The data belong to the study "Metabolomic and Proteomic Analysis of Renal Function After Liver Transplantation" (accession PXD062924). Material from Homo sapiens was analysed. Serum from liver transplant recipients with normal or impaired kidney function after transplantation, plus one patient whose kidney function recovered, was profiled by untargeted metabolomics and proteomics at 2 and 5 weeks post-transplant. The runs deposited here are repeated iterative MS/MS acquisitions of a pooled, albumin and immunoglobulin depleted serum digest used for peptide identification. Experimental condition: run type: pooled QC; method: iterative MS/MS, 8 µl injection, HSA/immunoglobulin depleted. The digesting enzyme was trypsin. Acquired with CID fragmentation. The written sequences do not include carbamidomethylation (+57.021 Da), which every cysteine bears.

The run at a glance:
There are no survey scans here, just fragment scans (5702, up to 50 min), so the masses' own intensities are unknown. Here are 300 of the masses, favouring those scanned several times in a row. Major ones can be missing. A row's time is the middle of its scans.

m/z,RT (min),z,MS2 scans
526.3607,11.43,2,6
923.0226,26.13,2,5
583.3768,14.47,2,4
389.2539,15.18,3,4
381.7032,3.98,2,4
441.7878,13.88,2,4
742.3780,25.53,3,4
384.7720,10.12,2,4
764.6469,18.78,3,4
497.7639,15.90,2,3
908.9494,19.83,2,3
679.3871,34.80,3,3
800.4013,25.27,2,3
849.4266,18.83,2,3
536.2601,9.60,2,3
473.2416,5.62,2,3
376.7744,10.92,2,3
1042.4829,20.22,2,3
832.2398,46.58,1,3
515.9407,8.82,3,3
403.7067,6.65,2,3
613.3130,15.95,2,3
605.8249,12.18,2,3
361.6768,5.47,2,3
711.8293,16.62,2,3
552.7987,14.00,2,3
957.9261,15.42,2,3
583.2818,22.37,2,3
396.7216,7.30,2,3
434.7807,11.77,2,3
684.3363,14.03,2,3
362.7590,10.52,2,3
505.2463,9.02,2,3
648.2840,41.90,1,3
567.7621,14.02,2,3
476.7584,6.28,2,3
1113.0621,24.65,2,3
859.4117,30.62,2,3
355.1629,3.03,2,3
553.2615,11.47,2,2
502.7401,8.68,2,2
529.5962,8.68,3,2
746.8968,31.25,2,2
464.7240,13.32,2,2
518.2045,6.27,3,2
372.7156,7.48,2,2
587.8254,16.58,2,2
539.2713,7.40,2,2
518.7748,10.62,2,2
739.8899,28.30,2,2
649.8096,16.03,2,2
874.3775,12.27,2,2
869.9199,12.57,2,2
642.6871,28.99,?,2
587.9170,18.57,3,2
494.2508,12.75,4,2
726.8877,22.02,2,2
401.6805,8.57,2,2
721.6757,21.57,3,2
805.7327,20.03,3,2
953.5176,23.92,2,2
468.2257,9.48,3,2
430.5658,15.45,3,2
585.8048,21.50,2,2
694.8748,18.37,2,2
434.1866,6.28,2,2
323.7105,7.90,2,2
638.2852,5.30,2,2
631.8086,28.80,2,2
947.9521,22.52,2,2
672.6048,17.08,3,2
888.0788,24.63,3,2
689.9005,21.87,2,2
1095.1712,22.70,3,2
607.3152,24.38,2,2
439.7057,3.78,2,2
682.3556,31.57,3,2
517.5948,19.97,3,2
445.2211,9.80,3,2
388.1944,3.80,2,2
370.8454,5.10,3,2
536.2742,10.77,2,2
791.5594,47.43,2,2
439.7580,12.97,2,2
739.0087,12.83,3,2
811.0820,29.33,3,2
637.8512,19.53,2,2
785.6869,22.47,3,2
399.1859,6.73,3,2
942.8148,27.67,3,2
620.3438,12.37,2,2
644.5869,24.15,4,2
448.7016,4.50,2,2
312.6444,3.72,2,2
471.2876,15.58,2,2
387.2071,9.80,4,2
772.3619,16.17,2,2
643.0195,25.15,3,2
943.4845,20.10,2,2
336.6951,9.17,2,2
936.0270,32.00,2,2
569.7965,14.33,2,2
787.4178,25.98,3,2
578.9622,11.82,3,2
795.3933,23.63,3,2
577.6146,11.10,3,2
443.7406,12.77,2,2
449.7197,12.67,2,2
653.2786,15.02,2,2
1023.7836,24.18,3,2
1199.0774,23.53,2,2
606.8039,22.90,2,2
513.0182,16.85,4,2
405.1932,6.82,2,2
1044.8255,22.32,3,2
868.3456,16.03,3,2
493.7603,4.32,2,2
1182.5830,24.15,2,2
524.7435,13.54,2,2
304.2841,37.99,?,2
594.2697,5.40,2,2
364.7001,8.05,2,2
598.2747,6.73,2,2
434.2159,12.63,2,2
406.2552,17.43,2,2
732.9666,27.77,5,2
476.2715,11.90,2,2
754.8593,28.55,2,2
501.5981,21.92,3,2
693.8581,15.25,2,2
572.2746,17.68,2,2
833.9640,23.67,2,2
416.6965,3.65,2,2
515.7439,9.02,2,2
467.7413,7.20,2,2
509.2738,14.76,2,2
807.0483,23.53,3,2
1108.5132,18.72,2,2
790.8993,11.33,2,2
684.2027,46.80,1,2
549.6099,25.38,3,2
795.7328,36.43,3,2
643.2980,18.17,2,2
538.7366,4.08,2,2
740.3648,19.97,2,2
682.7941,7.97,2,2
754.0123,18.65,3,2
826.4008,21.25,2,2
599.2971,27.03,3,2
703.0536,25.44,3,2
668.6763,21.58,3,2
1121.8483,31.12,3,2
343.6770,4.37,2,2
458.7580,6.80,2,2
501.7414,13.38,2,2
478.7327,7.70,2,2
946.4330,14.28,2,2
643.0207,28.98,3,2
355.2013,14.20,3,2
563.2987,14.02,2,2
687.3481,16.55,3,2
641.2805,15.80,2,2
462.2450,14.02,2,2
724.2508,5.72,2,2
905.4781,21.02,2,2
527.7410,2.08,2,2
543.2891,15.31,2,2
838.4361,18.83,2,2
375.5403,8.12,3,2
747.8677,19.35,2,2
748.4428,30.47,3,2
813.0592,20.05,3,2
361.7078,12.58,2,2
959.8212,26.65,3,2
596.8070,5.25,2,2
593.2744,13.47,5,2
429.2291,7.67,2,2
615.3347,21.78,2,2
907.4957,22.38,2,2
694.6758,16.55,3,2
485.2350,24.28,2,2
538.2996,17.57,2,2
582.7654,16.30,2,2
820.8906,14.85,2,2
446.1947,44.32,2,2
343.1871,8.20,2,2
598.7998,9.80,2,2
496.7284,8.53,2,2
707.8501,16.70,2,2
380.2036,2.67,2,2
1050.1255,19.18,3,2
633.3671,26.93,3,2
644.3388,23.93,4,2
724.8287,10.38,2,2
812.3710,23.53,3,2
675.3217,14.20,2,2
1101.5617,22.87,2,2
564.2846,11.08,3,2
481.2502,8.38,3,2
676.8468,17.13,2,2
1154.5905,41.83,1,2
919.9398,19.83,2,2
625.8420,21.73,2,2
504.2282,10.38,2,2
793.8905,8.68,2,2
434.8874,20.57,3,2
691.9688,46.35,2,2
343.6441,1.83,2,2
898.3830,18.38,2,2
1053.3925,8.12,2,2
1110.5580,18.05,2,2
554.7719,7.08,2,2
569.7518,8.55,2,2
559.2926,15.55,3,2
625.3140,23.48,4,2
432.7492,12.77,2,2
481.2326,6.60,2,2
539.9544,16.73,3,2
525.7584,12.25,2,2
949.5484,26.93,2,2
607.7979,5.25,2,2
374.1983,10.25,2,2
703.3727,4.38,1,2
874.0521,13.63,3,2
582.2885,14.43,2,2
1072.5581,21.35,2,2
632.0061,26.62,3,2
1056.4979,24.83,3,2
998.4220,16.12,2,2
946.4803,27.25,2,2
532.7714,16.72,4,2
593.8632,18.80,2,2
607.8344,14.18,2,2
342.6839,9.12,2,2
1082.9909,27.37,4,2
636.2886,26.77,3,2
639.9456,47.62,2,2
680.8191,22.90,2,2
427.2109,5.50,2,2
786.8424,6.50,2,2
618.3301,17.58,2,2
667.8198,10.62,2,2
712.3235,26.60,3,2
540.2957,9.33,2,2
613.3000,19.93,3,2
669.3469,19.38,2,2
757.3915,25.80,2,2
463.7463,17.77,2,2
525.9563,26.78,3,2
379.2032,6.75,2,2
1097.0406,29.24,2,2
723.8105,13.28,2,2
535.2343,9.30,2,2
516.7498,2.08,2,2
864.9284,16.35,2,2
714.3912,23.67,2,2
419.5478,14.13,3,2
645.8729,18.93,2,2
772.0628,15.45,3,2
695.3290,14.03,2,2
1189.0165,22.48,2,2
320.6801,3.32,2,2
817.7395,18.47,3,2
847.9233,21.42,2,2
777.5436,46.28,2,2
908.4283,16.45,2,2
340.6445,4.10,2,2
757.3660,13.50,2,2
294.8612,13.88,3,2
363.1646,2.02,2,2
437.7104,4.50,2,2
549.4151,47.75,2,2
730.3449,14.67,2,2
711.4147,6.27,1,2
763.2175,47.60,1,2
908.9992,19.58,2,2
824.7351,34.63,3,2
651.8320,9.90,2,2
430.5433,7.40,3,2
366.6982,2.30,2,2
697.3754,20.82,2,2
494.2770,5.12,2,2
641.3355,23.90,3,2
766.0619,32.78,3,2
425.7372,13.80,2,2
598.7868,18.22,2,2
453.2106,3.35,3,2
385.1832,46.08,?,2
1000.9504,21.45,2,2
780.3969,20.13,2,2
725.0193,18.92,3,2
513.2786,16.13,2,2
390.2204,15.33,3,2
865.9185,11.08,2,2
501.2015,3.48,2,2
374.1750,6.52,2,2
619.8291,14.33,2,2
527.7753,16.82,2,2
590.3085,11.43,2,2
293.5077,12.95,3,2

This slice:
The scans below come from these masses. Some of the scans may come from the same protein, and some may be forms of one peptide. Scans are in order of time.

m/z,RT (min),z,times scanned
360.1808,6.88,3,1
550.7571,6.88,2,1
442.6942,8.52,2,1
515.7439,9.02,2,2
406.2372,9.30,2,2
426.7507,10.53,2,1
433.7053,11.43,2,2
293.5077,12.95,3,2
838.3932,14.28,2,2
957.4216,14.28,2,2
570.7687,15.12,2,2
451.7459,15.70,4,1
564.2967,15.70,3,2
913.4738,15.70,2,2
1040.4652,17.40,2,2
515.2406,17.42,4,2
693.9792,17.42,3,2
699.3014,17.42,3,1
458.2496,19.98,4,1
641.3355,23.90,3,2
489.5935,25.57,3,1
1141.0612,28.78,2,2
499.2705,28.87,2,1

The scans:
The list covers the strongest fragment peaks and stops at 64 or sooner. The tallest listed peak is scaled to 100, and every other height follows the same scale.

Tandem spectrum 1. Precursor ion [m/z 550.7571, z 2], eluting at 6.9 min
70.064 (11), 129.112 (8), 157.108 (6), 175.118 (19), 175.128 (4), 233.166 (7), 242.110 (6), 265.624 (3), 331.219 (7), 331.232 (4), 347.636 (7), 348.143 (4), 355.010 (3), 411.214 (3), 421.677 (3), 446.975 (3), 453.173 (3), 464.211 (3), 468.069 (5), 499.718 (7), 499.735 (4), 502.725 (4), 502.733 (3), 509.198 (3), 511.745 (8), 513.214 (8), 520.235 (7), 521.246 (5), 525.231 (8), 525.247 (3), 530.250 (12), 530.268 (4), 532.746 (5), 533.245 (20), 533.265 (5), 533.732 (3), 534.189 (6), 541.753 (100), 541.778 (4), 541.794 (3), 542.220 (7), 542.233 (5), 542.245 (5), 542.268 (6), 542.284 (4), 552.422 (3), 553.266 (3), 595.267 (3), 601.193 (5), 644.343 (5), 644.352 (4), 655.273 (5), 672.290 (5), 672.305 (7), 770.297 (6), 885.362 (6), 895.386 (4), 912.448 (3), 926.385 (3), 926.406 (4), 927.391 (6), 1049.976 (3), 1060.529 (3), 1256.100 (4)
Matched peaks: -
Hits: unknown

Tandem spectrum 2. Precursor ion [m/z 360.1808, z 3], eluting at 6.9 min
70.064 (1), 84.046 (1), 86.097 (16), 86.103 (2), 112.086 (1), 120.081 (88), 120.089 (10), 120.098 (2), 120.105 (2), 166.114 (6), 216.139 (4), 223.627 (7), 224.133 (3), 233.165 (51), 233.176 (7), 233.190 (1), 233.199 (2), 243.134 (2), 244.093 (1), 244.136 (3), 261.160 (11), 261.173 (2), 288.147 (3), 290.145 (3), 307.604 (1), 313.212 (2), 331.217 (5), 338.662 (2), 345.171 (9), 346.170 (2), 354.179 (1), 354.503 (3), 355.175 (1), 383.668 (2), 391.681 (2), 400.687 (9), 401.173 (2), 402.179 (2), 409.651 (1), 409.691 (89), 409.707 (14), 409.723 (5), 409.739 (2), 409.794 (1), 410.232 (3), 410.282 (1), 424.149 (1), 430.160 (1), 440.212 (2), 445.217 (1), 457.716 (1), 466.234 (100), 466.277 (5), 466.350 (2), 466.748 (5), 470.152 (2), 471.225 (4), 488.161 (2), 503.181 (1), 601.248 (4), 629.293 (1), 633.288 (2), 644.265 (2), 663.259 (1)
Matched peaks: 331.217 y2 | 166.114 y2++ | 223.627 y3++ | 288.147 y4++ | 345.171 y5++ | 409.691 y6++ | 466.234 y7++ | 261.160 b2 | 633.288 b5 | 313.212 y2-H2O | 400.687 y6-H2O++ | 401.173 y6-NH3++ | 457.716 y7-NH3++ | 233.165 a2 | 354.179 parent-H2O+++ | 354.503 parent-NH3+++ | 243.134 int(LE) | 244.093 int(EN) | 488.161 int(ENED) | 84.046 imm E-H2O | 86.097 imm L/I | 112.086 imm R-NH3 | 120.081 imm F
Hits:
- FLENEDRR 0.99
Source protein: Alpha-1-antitrypsin (SERPINA1, P01009)

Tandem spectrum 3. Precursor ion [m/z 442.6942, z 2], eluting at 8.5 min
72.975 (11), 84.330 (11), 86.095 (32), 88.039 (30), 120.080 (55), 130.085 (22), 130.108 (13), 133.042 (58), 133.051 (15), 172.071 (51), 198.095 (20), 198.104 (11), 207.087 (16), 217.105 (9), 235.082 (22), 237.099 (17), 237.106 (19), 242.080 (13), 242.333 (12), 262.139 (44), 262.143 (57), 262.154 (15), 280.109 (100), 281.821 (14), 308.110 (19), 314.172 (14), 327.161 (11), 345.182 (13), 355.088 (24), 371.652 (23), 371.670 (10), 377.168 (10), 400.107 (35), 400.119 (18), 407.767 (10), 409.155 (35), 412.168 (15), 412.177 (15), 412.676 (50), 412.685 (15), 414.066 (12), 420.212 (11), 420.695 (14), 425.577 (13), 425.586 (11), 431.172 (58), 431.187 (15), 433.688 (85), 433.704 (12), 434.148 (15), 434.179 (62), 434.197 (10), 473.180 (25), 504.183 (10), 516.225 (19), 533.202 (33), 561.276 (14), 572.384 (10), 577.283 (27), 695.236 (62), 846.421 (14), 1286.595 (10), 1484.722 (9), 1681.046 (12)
Matched peaks: -
Hits: no peptide assigned

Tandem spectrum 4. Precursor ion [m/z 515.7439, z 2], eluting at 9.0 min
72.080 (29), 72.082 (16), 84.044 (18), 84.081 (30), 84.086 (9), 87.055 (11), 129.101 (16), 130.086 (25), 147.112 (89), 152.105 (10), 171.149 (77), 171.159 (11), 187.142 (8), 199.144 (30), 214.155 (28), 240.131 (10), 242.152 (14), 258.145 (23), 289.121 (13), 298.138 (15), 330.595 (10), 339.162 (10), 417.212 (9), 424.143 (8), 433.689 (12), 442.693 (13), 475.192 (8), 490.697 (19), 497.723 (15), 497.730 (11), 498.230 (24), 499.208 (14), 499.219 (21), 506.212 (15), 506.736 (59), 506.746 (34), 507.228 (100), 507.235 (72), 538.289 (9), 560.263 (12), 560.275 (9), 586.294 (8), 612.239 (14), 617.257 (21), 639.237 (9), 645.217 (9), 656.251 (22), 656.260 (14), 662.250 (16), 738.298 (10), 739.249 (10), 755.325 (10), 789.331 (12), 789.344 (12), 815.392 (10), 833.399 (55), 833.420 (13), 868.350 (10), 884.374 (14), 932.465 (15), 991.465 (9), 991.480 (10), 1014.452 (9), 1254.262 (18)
Matched peaks: 147.112 y1 | 538.289 y4 | 789.344 y6 | 242.152 b2 | 656.260 b5 | 755.325 b6 | 884.374 b7 | 129.101 y1-H2O | 130.086 y1-NH3 | 258.145 y2-H2O | 339.162 b3-NH3 | 475.192 b4-H2O | 639.237 b5-NH3 | 738.298 b6-NH3 | 214.155 a2 | 506.736 parent-H2O++ | 507.228 parent-NH3++ | 72.080 imm V | 84.044 imm E-H2O | 84.081 imm K-NH3 | 87.055 imm N | 507.235 parent-H2O++ 13C
Hits:
- QINDYVEK + a sodium ion in place of a proton (+21.982 Da) (site open) 0.90
Source protein: Alpha-1-antitrypsin (SERPINA1, P01009)

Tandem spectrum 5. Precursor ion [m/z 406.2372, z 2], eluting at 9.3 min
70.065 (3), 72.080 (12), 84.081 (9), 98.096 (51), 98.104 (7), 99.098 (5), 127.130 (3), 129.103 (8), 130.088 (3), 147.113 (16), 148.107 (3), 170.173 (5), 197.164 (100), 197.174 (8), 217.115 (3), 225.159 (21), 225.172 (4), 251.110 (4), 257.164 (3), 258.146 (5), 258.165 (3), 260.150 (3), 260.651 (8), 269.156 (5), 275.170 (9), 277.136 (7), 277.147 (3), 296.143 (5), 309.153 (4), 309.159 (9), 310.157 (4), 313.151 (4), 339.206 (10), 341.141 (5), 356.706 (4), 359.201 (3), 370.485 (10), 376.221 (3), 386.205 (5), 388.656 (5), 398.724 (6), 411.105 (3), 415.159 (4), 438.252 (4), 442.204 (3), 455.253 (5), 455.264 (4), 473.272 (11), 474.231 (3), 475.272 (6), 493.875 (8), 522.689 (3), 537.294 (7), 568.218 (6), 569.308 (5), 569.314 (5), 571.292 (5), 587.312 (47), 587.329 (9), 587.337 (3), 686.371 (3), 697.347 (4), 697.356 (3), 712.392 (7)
Matched peaks: 147.113 y1 | 275.170 y2 | 376.221 y3 | 473.272 y4 | 587.312 y5 | 686.371 y6 | 225.159 b2 | 339.206 b3 | 537.294 b5 | 129.103 y1-H2O | 130.088 y1-NH3 | 258.146 y2-NH3 | 455.264 y4-H2O | 569.308 y5-H2O | 98.096 a1 | 197.164 a2 | 313.151 int(NPT) | 70.065 imm P | 72.080 imm V | 84.081 imm K-NH3 | 99.098 a1 13C
Hits:
- [Delta:H(2)C(2)]-VVNPTQK 0.65
Source protein: Alpha-1-antitrypsin (SERPINA1, P01009) (or a close relative), if the peptide is right

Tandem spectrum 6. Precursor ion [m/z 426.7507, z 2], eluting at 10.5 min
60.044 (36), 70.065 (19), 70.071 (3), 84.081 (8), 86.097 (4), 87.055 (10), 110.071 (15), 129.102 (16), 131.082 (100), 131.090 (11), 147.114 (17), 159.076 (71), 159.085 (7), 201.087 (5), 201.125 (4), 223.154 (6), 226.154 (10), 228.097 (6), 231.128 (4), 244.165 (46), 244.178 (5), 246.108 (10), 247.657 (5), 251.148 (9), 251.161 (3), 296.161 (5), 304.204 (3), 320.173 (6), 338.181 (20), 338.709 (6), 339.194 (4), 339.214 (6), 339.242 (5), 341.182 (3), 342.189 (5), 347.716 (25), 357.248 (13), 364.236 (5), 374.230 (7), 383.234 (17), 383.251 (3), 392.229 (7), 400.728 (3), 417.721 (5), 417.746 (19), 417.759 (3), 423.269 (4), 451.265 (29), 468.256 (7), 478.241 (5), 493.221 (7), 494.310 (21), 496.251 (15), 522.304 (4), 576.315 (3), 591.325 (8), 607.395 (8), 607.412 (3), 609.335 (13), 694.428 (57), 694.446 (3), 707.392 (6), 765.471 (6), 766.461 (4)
Matched peaks: 147.114 y1 | 244.165 y2 | 357.248 y3 | 494.310 y4 | 247.657 y4++ | 607.395 y5 | 304.204 y5++ | 694.428 y6 | 347.716 y6++ | 765.471 y7 | 383.234 y7++ | 159.076 b2 | 246.108 b3 | 496.251 b5 | 609.335 b6 | 129.102 y1-H2O | 226.154 y2-H2O | 338.709 y6-H2O++ | 374.230 y7-H2O++ | 228.097 b3-H2O | 341.182 b4-H2O | 478.241 b5-H2O | 591.325 b6-H2O | 296.161 b6-H2O++ | 60.044 a1 | 131.082 a2 | 468.256 a5 | 417.746 parent-H2O++ | 201.125 int(SL) | 223.154 int(LH-CO) | 251.148 int(LH) | 320.173 int(SLH-H2O) | 338.181 int(SLH) | 364.236 int(LHL) | 451.265 int(SLHL) | 70.065 imm P | 84.081 imm K-NH3 | 86.097 imm L/I | 110.071 imm H
Hits:
- SASLHLPK 0.99
Source protein: Alpha-1-antitrypsin (SERPINA1, P01009)

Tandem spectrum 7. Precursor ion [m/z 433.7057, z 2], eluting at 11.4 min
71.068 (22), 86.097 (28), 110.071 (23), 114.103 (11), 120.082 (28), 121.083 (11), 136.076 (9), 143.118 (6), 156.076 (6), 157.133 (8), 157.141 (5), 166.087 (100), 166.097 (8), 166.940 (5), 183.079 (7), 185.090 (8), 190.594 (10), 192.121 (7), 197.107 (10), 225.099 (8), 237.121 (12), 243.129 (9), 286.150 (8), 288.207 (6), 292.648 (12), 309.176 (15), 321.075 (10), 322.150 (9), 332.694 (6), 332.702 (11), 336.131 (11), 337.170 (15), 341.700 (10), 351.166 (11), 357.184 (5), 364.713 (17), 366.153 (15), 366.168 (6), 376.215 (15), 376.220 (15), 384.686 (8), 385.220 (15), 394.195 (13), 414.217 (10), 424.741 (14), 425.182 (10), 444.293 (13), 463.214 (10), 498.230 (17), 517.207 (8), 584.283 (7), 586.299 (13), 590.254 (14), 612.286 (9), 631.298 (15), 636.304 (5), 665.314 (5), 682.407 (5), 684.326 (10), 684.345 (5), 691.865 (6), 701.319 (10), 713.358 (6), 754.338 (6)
Matched peaks: 166.087 y1 | 237.121 y2 | 366.168 y3 | 590.254 y5 | 414.217 b3 | 701.319 b6 | 351.166 b6++ | 612.286 b5-H2O | 517.207 int(YHSE) | 86.097 imm L/I | 110.071 imm H | 120.082 imm F | 136.076 imm Y
Hits:
- LYHSEAF 0.95
Source protein: Alpha-1-antitrypsin (SERPINA1, P01009)

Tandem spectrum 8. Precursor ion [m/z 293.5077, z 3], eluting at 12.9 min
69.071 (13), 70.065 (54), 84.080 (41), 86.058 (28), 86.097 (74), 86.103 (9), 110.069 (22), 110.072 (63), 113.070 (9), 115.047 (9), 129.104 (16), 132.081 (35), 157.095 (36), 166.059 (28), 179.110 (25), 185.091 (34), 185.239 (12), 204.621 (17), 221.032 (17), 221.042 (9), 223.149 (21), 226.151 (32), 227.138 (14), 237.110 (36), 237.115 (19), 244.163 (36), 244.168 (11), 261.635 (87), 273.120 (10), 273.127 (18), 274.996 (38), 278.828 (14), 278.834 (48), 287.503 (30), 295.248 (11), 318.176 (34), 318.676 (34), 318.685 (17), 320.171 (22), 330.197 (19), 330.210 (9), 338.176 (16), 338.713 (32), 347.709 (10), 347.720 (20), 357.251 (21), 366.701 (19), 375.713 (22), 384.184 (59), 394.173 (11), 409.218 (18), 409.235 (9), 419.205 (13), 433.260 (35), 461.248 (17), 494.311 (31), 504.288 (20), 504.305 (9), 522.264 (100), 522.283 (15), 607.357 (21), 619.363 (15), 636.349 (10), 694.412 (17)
Against scan 6, the neutral mass is about 26.01 Da heavier. Recurring here: that scan's y2, y3, y4, y6 and y6++. Moved by the same mass: scan 6's b2 to 185.091, b5 to 522.264.
Matched peaks: 244.168 y2 | 357.251 y3 | 494.311 y4 | 694.412 y6 | 347.720 y6++ | 185.091 b2 | 522.264 b5 | 261.635 b5++ | 318.176 b6++ | 366.701 b7++ | 227.138 y2-NH3 | 338.713 y6-H2O++ | 86.058 a1 | 157.095 a2 | 287.503 parent-H2O+++ | 409.218 int(ASLH) | 70.065 imm P | 84.080 imm K-NH3 | 86.097 imm L/I | 110.072 imm H
Hits:
- [Delta:H(2)C(2)]-SASLHLPK 0.70
Source protein: Alpha-1-antitrypsin (SERPINA1, P01009), if the peptide is right

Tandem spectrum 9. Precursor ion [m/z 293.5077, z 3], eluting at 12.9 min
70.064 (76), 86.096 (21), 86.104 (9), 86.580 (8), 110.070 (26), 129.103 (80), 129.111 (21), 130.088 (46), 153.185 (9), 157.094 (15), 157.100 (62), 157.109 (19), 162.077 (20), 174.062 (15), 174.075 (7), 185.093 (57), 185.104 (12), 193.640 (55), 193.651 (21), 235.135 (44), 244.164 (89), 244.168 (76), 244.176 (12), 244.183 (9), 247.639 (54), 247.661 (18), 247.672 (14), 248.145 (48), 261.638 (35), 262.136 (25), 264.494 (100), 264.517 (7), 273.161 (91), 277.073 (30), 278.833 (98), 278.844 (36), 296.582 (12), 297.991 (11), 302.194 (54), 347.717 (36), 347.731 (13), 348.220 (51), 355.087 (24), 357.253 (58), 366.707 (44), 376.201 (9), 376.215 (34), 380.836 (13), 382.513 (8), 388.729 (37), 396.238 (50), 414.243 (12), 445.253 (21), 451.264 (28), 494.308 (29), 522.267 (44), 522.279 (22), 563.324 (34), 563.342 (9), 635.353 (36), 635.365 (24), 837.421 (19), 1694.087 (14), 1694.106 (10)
Against scan 6, the neutral mass is about 26.01 Da heavier. Shared peaks include scan 6's y2, y3, y4, y4++ and y6++. Shifted by that mass: scan 6's b2 to 185.093, b5 to 522.267, b6 to 635.353.
Matched peaks: 244.164 y2 | 357.253 y3 | 494.308 y4 | 247.661 y4++ | 347.717 y6++ | 185.093 b2 | 522.267 b5 | 261.638 b5++ | 635.353 b6 | 366.707 b7++ | 129.103 y1-H2O | 130.088 y1-NH3 | 157.094 a2 | 70.064 imm P | 86.096 imm L/I | 110.070 imm H
Hits:
- [Delta:H(2)C(2)]-SASLHLPK 0.70
Source protein: Alpha-1-antitrypsin (SERPINA1, P01009), if the peptide is right

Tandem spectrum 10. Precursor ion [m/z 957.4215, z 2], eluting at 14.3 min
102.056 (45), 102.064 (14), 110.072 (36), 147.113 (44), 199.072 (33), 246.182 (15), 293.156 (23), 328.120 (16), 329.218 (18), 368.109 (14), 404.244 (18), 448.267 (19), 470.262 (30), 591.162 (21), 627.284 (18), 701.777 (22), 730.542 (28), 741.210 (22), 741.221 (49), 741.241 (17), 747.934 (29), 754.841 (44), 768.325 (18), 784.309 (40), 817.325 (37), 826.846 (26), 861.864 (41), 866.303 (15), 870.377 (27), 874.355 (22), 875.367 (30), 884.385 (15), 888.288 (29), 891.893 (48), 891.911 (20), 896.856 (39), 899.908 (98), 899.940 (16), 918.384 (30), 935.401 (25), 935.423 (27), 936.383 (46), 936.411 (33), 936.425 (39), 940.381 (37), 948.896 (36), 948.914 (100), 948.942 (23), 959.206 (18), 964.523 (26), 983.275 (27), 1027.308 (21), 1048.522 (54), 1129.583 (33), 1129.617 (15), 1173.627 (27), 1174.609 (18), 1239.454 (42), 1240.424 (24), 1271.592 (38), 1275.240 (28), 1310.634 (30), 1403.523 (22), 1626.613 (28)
Matched peaks: 147.113 y1 | 246.182 y2 | 1173.627 y10 | 1310.634 y11 | 899.908 y15++ | 741.221 b6 | 888.288 b7 | 1239.454 b10 | 784.309 b13++ | 329.218 y3-H2O | 199.072 b2-H2O | 328.120 b3-H2O | 875.367 b15-H2O++ | 948.914 parent-NH3++ | 102.056 imm E | 110.072 imm H
Hits:
- DTEEEDFHVDQVTTVK plus a sodium ion in place of a proton (+21.982 Da), site not determined 0.90
Source protein: Alpha-1-antitrypsin (SERPINA1, P01009)

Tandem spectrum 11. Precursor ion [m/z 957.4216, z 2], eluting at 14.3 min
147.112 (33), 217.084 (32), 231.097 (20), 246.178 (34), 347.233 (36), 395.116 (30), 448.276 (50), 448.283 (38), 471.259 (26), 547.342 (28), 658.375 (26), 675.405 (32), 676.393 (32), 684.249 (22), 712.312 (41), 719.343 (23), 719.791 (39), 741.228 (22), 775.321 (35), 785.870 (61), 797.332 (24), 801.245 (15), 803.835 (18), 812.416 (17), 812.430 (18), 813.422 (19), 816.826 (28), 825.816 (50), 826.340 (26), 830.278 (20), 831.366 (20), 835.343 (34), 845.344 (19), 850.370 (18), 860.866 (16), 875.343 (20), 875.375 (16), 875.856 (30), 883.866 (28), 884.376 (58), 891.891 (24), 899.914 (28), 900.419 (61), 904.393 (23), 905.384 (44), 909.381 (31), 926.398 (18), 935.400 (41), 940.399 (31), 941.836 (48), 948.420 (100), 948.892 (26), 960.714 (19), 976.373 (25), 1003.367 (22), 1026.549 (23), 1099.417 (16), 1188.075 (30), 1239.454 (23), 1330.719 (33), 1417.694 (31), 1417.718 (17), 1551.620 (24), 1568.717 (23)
Same precursor as scan 10 and at about the same time. A modification may sit on another residue here, which would move the fragments between the two sites. Shared peaks include scan 10's b6, b10, y1, y2 and y15++.
Matched peaks: 147.112 y1 | 246.178 y2 | 347.233 y3 | 448.276 y4 | 547.342 y5 | 675.405 y6 | 1026.549 y9 | 1417.694 y12 | 1568.717 y13 | 899.914 y15++ | 217.084 b2 | 741.228 b6 | 1239.454 b10 | 684.249 b11++ | 884.376 b15++ | 658.375 y6-NH3 | 775.321 b13-H2O++ | 825.816 b14-H2O++ | 875.375 b15-H2O++ | 875.856 b15-NH3++ | 948.420 parent-H2O++ | 948.892 parent-NH3++
Hits:
- DTEEEDFHVDQVTTVK plus a sodium ion in place of a proton (+21.982 Da), site not determined 0.90
Source protein: Alpha-1-antitrypsin (SERPINA1, P01009)

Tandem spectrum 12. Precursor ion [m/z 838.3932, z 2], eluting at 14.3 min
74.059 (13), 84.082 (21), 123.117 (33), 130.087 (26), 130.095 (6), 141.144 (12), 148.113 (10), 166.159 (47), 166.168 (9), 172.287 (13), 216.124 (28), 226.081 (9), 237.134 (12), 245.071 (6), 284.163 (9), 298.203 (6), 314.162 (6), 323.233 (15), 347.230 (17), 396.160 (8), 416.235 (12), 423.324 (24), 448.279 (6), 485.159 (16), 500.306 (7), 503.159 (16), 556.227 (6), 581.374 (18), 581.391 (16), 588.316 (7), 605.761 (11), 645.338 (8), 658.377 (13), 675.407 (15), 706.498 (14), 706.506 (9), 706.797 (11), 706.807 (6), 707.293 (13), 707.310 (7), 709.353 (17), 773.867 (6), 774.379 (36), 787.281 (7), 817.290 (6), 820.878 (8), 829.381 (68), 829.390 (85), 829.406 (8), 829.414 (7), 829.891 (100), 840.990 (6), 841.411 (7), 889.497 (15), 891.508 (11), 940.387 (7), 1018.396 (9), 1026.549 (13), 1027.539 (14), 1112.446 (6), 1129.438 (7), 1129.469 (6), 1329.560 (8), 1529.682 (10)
Relative to scan 11, this peptide measures about 238.06 Da lighter. The peaks in common include that scan's y3, y4, y6 and y9. Shifted by that mass: scan 11's b6 to 503.159 (b4 here).
Matched peaks: 347.230 y3 | 448.279 y4 | 675.407 y6 | 889.497 y8 | 1026.549 y9 | 709.353 y12++ | 773.867 y13++ | 503.159 b4 | 787.281 b6 | 1129.438 b9 | 1329.560 b11 | 1529.682 b13 | 130.087 y1-NH3 | 658.377 y6-NH3 | 485.159 b4-H2O | 556.227 b9-H2O++ | 605.761 b10-H2O++ | 706.807 b12-H2O++ | 707.293 b12-NH3++ | 829.390 parent-H2O++ | 829.891 parent-NH3++ | 237.134 int(HV) | 74.059 imm T | 84.082 imm K-NH3 | 707.310 b12-H2O++ 13C
Hits:
- EEEDFHVDQVTTVK 0.99
Source protein: Alpha-1-antitrypsin (SERPINA1, P01009)

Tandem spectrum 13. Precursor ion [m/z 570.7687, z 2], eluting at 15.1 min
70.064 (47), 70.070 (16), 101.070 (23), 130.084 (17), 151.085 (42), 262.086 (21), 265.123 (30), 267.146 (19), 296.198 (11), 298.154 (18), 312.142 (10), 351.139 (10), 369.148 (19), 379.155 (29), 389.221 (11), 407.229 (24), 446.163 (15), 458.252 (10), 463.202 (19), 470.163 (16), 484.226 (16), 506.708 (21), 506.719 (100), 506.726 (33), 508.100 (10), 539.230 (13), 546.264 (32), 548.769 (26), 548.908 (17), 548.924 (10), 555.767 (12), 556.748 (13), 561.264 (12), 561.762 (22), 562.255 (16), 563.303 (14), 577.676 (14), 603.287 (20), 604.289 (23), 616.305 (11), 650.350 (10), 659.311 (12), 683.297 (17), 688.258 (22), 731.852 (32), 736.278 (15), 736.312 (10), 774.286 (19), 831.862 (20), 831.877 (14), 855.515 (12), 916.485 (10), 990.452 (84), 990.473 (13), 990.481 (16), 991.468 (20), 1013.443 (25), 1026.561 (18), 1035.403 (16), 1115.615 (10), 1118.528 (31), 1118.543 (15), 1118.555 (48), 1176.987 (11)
Matched peaks: -
Hits: unknown

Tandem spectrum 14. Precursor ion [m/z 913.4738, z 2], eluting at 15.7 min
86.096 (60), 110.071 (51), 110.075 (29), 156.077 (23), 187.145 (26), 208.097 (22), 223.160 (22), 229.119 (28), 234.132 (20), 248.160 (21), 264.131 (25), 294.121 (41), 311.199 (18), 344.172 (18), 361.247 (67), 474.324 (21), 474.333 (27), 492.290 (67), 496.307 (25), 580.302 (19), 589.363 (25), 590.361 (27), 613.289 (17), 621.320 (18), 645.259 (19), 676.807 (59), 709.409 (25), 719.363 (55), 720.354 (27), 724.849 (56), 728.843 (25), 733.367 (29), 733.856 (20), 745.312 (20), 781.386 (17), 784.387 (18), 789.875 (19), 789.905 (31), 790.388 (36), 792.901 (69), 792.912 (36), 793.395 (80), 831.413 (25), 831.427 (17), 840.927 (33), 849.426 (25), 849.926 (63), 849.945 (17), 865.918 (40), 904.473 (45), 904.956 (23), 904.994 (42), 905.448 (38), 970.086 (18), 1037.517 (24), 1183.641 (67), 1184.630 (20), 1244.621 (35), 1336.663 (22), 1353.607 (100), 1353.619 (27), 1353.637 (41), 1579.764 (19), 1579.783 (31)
Matched peaks: 248.160 y2 | 361.247 y3 | 474.324 y4 | 589.363 y5 | 1183.641 y10 | 792.901 y13++ | 492.290 b4 | 676.807 b11++ | 733.367 b12++ | 789.905 b13++ | 784.387 y13-NH3++ | 724.849 b12-NH3++ | 781.386 b13-NH3++ | 831.413 b14-H2O++ | 904.473 parent-H2O++ | 904.956 parent-NH3++ | 86.096 imm L/I | 110.071 imm H
Hits:
- LQHLENELTHDIITK + a sodium ion in place of a proton (+21.982 Da) (site open) 0.90
Source protein: Alpha-1-antitrypsin (SERPINA1, P01009)

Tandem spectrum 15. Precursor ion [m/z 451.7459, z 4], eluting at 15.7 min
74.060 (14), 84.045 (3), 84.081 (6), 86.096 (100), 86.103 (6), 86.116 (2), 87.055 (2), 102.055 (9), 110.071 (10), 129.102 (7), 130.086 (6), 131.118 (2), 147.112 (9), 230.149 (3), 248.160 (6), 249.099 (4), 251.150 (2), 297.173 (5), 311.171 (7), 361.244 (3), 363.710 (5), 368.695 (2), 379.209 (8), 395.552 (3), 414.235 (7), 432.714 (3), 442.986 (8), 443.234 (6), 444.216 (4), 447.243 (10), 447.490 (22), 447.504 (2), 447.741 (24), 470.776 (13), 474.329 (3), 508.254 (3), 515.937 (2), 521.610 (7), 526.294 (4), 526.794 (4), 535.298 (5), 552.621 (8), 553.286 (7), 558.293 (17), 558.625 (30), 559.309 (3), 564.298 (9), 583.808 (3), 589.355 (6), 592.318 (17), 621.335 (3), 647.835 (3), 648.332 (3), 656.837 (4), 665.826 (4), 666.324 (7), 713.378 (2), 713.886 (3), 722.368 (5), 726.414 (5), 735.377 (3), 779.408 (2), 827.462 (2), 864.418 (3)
Against scan 14, this peptide measures about 21.98 Da lighter. Recurring here: that scan's y2, y3, y4 and y5. Moved by the same mass, divided by the ion's charge: that scan's b11++ to 665.826, b12++ to 722.368.
Matched peaks: 147.112 y1 | 74.060 y1++ | 248.160 y2 | 361.244 y3 | 474.329 y4 | 589.355 y5 | 726.414 y6 | 363.710 y6++ | 827.462 y7 | 414.235 y7++ | 470.776 y8++ | 535.298 y9++ | 592.318 y10++ | 656.837 y11++ | 713.378 y12++ | 521.610 y13+++ | 564.298 y14+++ | 379.209 b3 | 621.335 b5 | 311.171 b5++ | 735.377 b6 | 864.418 b7 | 432.714 b7++ | 665.826 b11++ | 444.216 b11+++ | 722.368 b12++ | 553.286 b14+++ | 129.102 y1-H2O | 130.086 y1-NH3 | 230.149 y2-H2O | 526.294 y9-H2O++ | 583.808 y10-NH3++ | 647.835 y11-H2O++ | 648.332 y11-NH3++ | 447.243 parent-H2O++++ | 447.490 parent-NH3++++ | 251.150 int(HL) | 508.254 int(QHLE) | 84.045 imm E-H2O | 84.081 imm K-NH3 | 86.096 imm L/I | 87.055 imm N | 102.055 imm E | 110.071 imm H | 447.741 parent-NH3++++ 13C | 526.794 y9-H2O++ 13C | 713.886 y12++ 13C
Hits:
- LQHLENELTHDIITK 0.99
Source protein: Alpha-1-antitrypsin (SERPINA1, P01009)

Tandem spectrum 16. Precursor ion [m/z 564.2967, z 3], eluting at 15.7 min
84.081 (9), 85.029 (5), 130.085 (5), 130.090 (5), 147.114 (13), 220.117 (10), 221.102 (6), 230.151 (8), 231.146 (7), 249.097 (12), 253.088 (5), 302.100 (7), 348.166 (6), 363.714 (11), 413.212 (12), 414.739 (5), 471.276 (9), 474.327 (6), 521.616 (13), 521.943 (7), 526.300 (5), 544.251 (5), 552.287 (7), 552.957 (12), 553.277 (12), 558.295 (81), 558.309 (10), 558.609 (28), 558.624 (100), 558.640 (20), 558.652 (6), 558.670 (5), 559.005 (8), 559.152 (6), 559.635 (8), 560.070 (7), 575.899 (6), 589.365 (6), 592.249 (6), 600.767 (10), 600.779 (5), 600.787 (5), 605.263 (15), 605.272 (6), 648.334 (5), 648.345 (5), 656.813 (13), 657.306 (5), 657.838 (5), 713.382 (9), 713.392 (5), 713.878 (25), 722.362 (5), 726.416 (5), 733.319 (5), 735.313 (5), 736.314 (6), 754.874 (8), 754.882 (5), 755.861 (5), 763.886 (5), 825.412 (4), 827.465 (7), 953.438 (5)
Compared with scan 15, the neutral mass is about 113.09 Da lighter. Recurring here: that scan's y1, y4, y5, y6, y6++, y7 and y12++.
Matched peaks: 147.114 y1 | 474.327 y4 | 589.365 y5 | 726.416 y6 | 363.714 y6++ | 827.465 y7 | 713.382 y12++ | 722.362 b12++ | 130.085 y1-NH3 | 230.151 y2-H2O | 526.300 y9-H2O++ | 648.334 y11-NH3++ | 249.097 b2-NH3 | 605.263 b5-NH3 | 733.319 b6-H2O | 600.767 b10-NH3++ | 656.813 b11-H2O++ | 657.306 b11-NH3++ | 763.886 b13-H2O++ | 558.295 parent-H2O+++ | 558.624 parent-NH3+++ | 84.081 imm K-NH3
Hits:
- QHLENELTHDIITK 0.99
Source protein: Alpha-1-antitrypsin (SERPINA1, P01009)

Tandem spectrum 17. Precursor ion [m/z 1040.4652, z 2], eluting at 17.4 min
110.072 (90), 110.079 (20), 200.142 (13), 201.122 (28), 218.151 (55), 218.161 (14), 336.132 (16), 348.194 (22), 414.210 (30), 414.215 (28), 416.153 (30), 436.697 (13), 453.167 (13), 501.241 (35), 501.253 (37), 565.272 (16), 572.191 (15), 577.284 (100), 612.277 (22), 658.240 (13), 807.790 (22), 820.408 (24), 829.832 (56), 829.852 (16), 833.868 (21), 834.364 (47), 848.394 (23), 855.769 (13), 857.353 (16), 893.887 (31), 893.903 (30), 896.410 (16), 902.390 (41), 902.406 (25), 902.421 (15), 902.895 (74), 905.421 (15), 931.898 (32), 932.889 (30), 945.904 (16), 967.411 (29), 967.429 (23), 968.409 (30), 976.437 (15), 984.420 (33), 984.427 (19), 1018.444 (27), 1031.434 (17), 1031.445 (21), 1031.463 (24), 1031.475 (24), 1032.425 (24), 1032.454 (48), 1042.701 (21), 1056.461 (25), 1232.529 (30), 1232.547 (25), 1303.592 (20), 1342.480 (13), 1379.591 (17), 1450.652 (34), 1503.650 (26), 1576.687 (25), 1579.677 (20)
Compared with scan 7, the neutral mass is about 1213.52 Da heavier. Shared peaks include that scan's b3. Moved by the same mass: that scan's y1 to 1379.591 (y12 here), y2 to 1450.652 (y13 here), y3 to 1579.677 (y14 here).
Matched peaks: 218.151 y2 | 577.284 y5 | 1032.425 y9 | 1232.547 y11 | 1379.591 y12 | 1450.652 y13 | 1579.677 y14 | 833.868 y15++ | 902.390 y16++ | 414.215 b3 | 501.241 b4 | 848.394 b7 | 1503.650 b13 | 931.898 b16++ | 967.411 b17++ | 201.122 y2-NH3 | 893.887 y16-NH3++ | 612.277 b5-H2O | 1031.463 parent-H2O++ | 348.194 int(FTV) | 110.072 imm H | 902.895 y16++ 13C
Hits:
- LYHSEAFTVNFGDTEEAK plus a sodium ion in place of a proton (+21.982 Da), site not determined 0.90
Source protein: Alpha-1-antitrypsin (SERPINA1, P01009)

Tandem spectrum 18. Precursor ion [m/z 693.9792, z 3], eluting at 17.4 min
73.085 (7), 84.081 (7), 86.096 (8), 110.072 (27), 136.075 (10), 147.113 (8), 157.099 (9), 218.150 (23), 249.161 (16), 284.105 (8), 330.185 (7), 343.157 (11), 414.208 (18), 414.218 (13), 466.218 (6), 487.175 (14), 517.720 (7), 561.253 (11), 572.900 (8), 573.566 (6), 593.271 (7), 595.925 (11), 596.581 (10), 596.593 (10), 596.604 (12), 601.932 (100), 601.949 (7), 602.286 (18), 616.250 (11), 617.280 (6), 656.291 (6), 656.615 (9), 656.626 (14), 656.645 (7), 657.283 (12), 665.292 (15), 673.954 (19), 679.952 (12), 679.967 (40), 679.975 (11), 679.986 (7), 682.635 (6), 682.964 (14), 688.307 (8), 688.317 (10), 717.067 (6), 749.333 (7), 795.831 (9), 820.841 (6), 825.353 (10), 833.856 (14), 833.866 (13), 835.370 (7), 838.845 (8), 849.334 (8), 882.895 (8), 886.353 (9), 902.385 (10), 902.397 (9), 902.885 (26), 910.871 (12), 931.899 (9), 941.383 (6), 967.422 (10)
Same neutral mass and time as scan 17, whose b3, b16++, b17++, y2, y15++ and y16++ recur. So it is probably the same peptide, although on its own this scan gives no match.
Matched peaks: -
Hits: no confident match

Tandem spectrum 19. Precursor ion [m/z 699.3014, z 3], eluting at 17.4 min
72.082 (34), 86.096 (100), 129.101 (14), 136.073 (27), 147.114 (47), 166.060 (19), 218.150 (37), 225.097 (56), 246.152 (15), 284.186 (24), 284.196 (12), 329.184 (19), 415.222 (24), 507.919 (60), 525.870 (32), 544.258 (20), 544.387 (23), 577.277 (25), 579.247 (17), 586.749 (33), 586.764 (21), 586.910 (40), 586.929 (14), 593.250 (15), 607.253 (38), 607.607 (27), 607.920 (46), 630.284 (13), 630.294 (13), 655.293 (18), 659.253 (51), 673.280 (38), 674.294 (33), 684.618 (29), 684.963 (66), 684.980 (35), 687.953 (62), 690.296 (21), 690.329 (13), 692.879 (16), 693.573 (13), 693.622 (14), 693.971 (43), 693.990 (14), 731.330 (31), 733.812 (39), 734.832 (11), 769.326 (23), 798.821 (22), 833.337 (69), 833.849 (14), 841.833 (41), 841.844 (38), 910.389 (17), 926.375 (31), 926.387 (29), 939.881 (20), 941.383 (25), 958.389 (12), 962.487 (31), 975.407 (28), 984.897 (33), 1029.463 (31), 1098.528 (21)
Matched peaks: -
Hits: unknown

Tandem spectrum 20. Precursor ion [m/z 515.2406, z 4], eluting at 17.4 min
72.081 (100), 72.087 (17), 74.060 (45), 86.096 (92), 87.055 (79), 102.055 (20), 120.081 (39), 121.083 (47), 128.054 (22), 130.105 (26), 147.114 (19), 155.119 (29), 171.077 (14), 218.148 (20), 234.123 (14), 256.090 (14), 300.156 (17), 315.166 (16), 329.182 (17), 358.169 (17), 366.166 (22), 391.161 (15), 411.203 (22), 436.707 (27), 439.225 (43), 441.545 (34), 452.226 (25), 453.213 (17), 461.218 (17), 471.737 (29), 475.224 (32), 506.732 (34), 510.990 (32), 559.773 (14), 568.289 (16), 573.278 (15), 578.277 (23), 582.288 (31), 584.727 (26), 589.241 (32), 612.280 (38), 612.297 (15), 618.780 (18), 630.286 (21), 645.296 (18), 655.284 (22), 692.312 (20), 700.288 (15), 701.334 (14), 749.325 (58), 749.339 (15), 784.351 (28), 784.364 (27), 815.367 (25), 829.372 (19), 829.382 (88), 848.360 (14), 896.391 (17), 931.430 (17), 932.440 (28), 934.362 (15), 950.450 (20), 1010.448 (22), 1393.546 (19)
Matched peaks: 147.114 y1 | 74.060 y1++ | 218.148 y2 | 692.312 y6 | 749.325 y7 | 896.391 y8 | 1010.448 y9 | 630.286 b5 | 701.334 b6 | 475.224 b8++ | 329.182 y3-H2O | 366.166 y7-H2O++ | 612.280 b5-H2O | 931.430 b8-H2O | 573.278 b10-NH3++ | 510.990 parent-NH3++++ | 315.166 int(TVN) | 72.081 imm V | 86.096 imm L/I | 87.055 imm N | 102.055 imm E | 120.081 imm F
Hits:
- LYHSEAFTVNFGDTEEAK 0.99
Source protein: Alpha-1-antitrypsin (SERPINA1, P01009)

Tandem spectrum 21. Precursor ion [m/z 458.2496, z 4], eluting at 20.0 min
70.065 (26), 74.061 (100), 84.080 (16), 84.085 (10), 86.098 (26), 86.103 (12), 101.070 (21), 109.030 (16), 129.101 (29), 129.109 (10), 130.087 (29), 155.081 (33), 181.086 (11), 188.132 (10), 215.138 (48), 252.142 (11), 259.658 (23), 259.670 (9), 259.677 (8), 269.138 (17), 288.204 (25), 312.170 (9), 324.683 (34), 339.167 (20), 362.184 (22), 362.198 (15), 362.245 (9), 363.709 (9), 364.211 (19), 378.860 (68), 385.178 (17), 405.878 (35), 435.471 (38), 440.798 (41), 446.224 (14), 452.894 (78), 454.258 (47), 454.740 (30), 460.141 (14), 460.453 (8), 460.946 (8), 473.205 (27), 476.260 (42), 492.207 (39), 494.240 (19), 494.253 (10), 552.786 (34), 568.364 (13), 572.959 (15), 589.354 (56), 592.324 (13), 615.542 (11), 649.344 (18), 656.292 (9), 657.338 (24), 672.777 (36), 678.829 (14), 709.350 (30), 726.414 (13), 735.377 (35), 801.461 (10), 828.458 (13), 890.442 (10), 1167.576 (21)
Compared with scan 15, this peptide measures about 26.01 Da heavier. Shared peaks include that scan's y1++, y5, y6, y6++ and y10++. Moved by the same mass, divided by the ion's charge: that scan's b7 to 890.442, b11++ to 678.829, b11+++ to 452.894, b12++ to 735.377.
Matched peaks: 74.061 y1++ | 589.354 y5 | 726.414 y6 | 363.709 y6++ | 592.324 y10++ | 259.658 b4++ | 890.442 b7 | 552.786 b9++ | 678.829 b11++ | 452.894 b11+++ | 735.377 b12++ | 129.101 y1-H2O | 130.087 y1-NH3 | 494.240 int(HLEN) | 84.080 imm K-NH3 | 86.098 imm L/I | 101.070 imm Q
Hits:
- [Delta:H(2)C(2)]-LQHLENELTHDIITK 0.70
Source protein: Alpha-1-antitrypsin (SERPINA1, P01009), if the peptide is right

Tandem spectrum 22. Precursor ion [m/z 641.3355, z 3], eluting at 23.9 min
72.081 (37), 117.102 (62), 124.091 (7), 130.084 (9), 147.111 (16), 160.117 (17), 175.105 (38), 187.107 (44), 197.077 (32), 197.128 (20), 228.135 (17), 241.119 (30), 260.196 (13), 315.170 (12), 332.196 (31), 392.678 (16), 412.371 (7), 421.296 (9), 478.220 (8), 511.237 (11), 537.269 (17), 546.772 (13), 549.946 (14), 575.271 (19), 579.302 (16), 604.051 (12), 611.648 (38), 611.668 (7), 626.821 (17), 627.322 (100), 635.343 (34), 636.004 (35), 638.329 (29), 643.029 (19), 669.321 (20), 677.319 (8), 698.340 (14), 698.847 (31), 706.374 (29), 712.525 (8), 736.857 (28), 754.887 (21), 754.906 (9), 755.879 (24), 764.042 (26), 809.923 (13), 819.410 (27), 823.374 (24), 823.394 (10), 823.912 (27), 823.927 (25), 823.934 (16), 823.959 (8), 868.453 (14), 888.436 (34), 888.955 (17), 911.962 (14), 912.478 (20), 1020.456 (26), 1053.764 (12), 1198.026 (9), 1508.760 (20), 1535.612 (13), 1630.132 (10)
Matched peaks: 147.111 y1 | 260.196 y2 | 1508.760 y13 | 754.887 y13++ | 819.410 y14++ | 911.962 y16++ | 823.374 b7 | 888.436 b16++ | 823.394 b15-NH3++ | 635.343 parent-H2O+++ | 72.081 imm V
Hits:
- VKGEYDMTVPKLEGDLK 0.90
Source protein: Neuroblast differentiation-associated protein AHNAK (AHNAK, Q09666)

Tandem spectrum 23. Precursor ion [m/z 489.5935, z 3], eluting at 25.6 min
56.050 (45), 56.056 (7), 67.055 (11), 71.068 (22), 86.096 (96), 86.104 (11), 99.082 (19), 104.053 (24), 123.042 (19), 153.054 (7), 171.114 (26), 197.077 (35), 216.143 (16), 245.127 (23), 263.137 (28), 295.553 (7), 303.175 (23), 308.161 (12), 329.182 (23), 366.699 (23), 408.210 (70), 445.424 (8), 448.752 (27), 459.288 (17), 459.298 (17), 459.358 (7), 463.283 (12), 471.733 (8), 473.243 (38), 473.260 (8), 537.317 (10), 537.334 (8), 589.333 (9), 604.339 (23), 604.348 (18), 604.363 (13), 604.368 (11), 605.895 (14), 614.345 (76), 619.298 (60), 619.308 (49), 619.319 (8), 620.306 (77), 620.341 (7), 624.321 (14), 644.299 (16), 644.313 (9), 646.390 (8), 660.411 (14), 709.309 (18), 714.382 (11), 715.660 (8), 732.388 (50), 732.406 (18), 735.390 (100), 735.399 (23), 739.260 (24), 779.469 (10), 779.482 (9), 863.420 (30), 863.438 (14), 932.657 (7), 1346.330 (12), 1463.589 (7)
Matched peaks: -
Hits: unidentified

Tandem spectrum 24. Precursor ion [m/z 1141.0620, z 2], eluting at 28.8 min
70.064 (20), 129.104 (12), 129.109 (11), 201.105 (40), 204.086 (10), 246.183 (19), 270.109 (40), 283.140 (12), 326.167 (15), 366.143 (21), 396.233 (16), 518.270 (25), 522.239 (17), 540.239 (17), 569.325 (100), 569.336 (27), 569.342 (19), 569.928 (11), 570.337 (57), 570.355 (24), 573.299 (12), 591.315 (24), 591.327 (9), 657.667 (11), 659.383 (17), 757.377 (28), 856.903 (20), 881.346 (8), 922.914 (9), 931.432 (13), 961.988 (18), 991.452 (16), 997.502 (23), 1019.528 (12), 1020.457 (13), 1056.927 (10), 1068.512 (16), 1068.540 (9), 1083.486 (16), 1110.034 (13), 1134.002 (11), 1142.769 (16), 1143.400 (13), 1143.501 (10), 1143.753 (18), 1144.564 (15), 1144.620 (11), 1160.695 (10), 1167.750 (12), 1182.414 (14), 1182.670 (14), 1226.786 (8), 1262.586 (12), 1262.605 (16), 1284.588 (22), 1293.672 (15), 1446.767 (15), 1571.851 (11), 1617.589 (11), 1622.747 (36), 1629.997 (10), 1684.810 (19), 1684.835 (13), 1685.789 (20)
Matched peaks: 246.183 y2 | 591.315 y5 | 1019.528 y9 | 961.988 y18++ | 997.502 y19++ | 1262.605 b13 | 573.299 y5-H2O | 270.109 b3-H2O | 540.239 b7-H2O | 931.432 b10-H2O | 70.064 imm P
Hits:
- GTEAAGAMFLEAIPMSIPPEVK and a sodium ion in place of a proton (+21.982 Da), position not fixed by the fragments 0.40
Source protein: Alpha-1-antitrypsin (SERPINA1, P01009), if the peptide is right

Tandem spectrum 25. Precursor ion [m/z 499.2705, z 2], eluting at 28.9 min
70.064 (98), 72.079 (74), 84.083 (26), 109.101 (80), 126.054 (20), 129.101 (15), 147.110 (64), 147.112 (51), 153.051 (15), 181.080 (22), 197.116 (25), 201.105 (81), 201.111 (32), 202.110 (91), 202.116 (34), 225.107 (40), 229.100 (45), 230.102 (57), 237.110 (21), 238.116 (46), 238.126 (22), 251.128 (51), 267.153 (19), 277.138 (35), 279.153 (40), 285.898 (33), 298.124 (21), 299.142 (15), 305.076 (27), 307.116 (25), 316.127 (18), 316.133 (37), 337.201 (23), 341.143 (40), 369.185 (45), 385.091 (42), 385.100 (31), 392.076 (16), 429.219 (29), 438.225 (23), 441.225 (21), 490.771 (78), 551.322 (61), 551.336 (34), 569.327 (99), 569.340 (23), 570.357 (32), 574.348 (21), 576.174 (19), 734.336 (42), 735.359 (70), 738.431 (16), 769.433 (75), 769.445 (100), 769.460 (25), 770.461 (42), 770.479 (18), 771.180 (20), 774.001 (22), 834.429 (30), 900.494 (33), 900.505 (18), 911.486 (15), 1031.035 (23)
Matched peaks: 147.112 y1 | 569.327 y5 | 769.445 y7 | 900.494 y8 | 229.100 b2 | 316.133 b3 | 429.219 b4 | 129.101 y1-H2O | 551.322 y5-H2O | 298.124 b3-H2O | 201.105 a2 | 70.064 imm P | 72.079 imm V
Hits:
- PMSIPPEVK 0.95
Source protein: Alpha-1-antitrypsin (SERPINA1, P01009)

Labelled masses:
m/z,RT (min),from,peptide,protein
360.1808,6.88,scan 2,FLENEDRR,SERPINA1
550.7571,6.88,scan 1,unlabelled,-
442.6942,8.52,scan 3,unlabelled,-
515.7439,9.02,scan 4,QINDYVEK + a sodium ion in place of a proton (+21.982 Da) (site open),SERPINA1
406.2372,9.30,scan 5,[Delta:H(2)C(2)]-VVNPTQK (uncertain),"SERPINA1 (or a close relative), if the peptide is right"
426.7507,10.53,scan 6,SASLHLPK,SERPINA1
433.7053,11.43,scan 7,LYHSEAF,SERPINA1
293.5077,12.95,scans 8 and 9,[Delta:H(2)C(2)]-SASLHLPK (uncertain),"SERPINA1, if the peptide is right"
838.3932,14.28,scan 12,EEEDFHVDQVTTVK,SERPINA1
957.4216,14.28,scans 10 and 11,DTEEEDFHVDQVTTVK with a sodium ion in place of a proton (+21.982 Da); the site is not settled,SERPINA1
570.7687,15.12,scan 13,unlabelled,-
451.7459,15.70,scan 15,LQHLENELTHDIITK,SERPINA1
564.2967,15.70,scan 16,QHLENELTHDIITK,SERPINA1
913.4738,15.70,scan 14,"LQHLENELTHDIITK, carrying a sodium ion in place of a proton (+21.982 Da) at an undetermined site",SERPINA1
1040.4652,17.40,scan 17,"LYHSEAFTVNFGDTEEAK, carrying a sodium ion in place of a proton (+21.982 Da) at an undetermined site",SERPINA1
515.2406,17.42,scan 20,LYHSEAFTVNFGDTEEAK,SERPINA1
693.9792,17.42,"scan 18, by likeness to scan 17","LYHSEAFTVNFGDTEEAK and a sodium ion in place of a proton (+21.982 Da), position not fixed by the fragments",SERPINA1
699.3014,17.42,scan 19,unlabelled,-
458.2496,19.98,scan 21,[Delta:H(2)C(2)]-LQHLENELTHDIITK (uncertain),"SERPINA1, if the peptide is right"
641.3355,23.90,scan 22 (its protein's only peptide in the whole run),VKGEYDMTVPKLEGDLK,AHNAK (rests on one peptide)
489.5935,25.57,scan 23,unlabelled,-
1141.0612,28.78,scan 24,GTEAAGAMFLEAIPMSIPPEVK + a sodium ion in place of a proton (+21.982 Da) (site open) (only a guess),"SERPINA1, if the peptide is right"
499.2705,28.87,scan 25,PMSIPPEVK,SERPINA1

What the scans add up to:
- Scans 2, 4, 6, 7, 10, 11, 12, 14, 15, 16, 17, 20 and 25: 10 peptides of Alpha-1-antitrypsin (SERPINA1, P01009). These scans cover residues 161-178, 180-187, 226-241, 284-314 and 381-389 of its 418 residues. Scans 5, 8, 9, 21 and 24 may belong here too.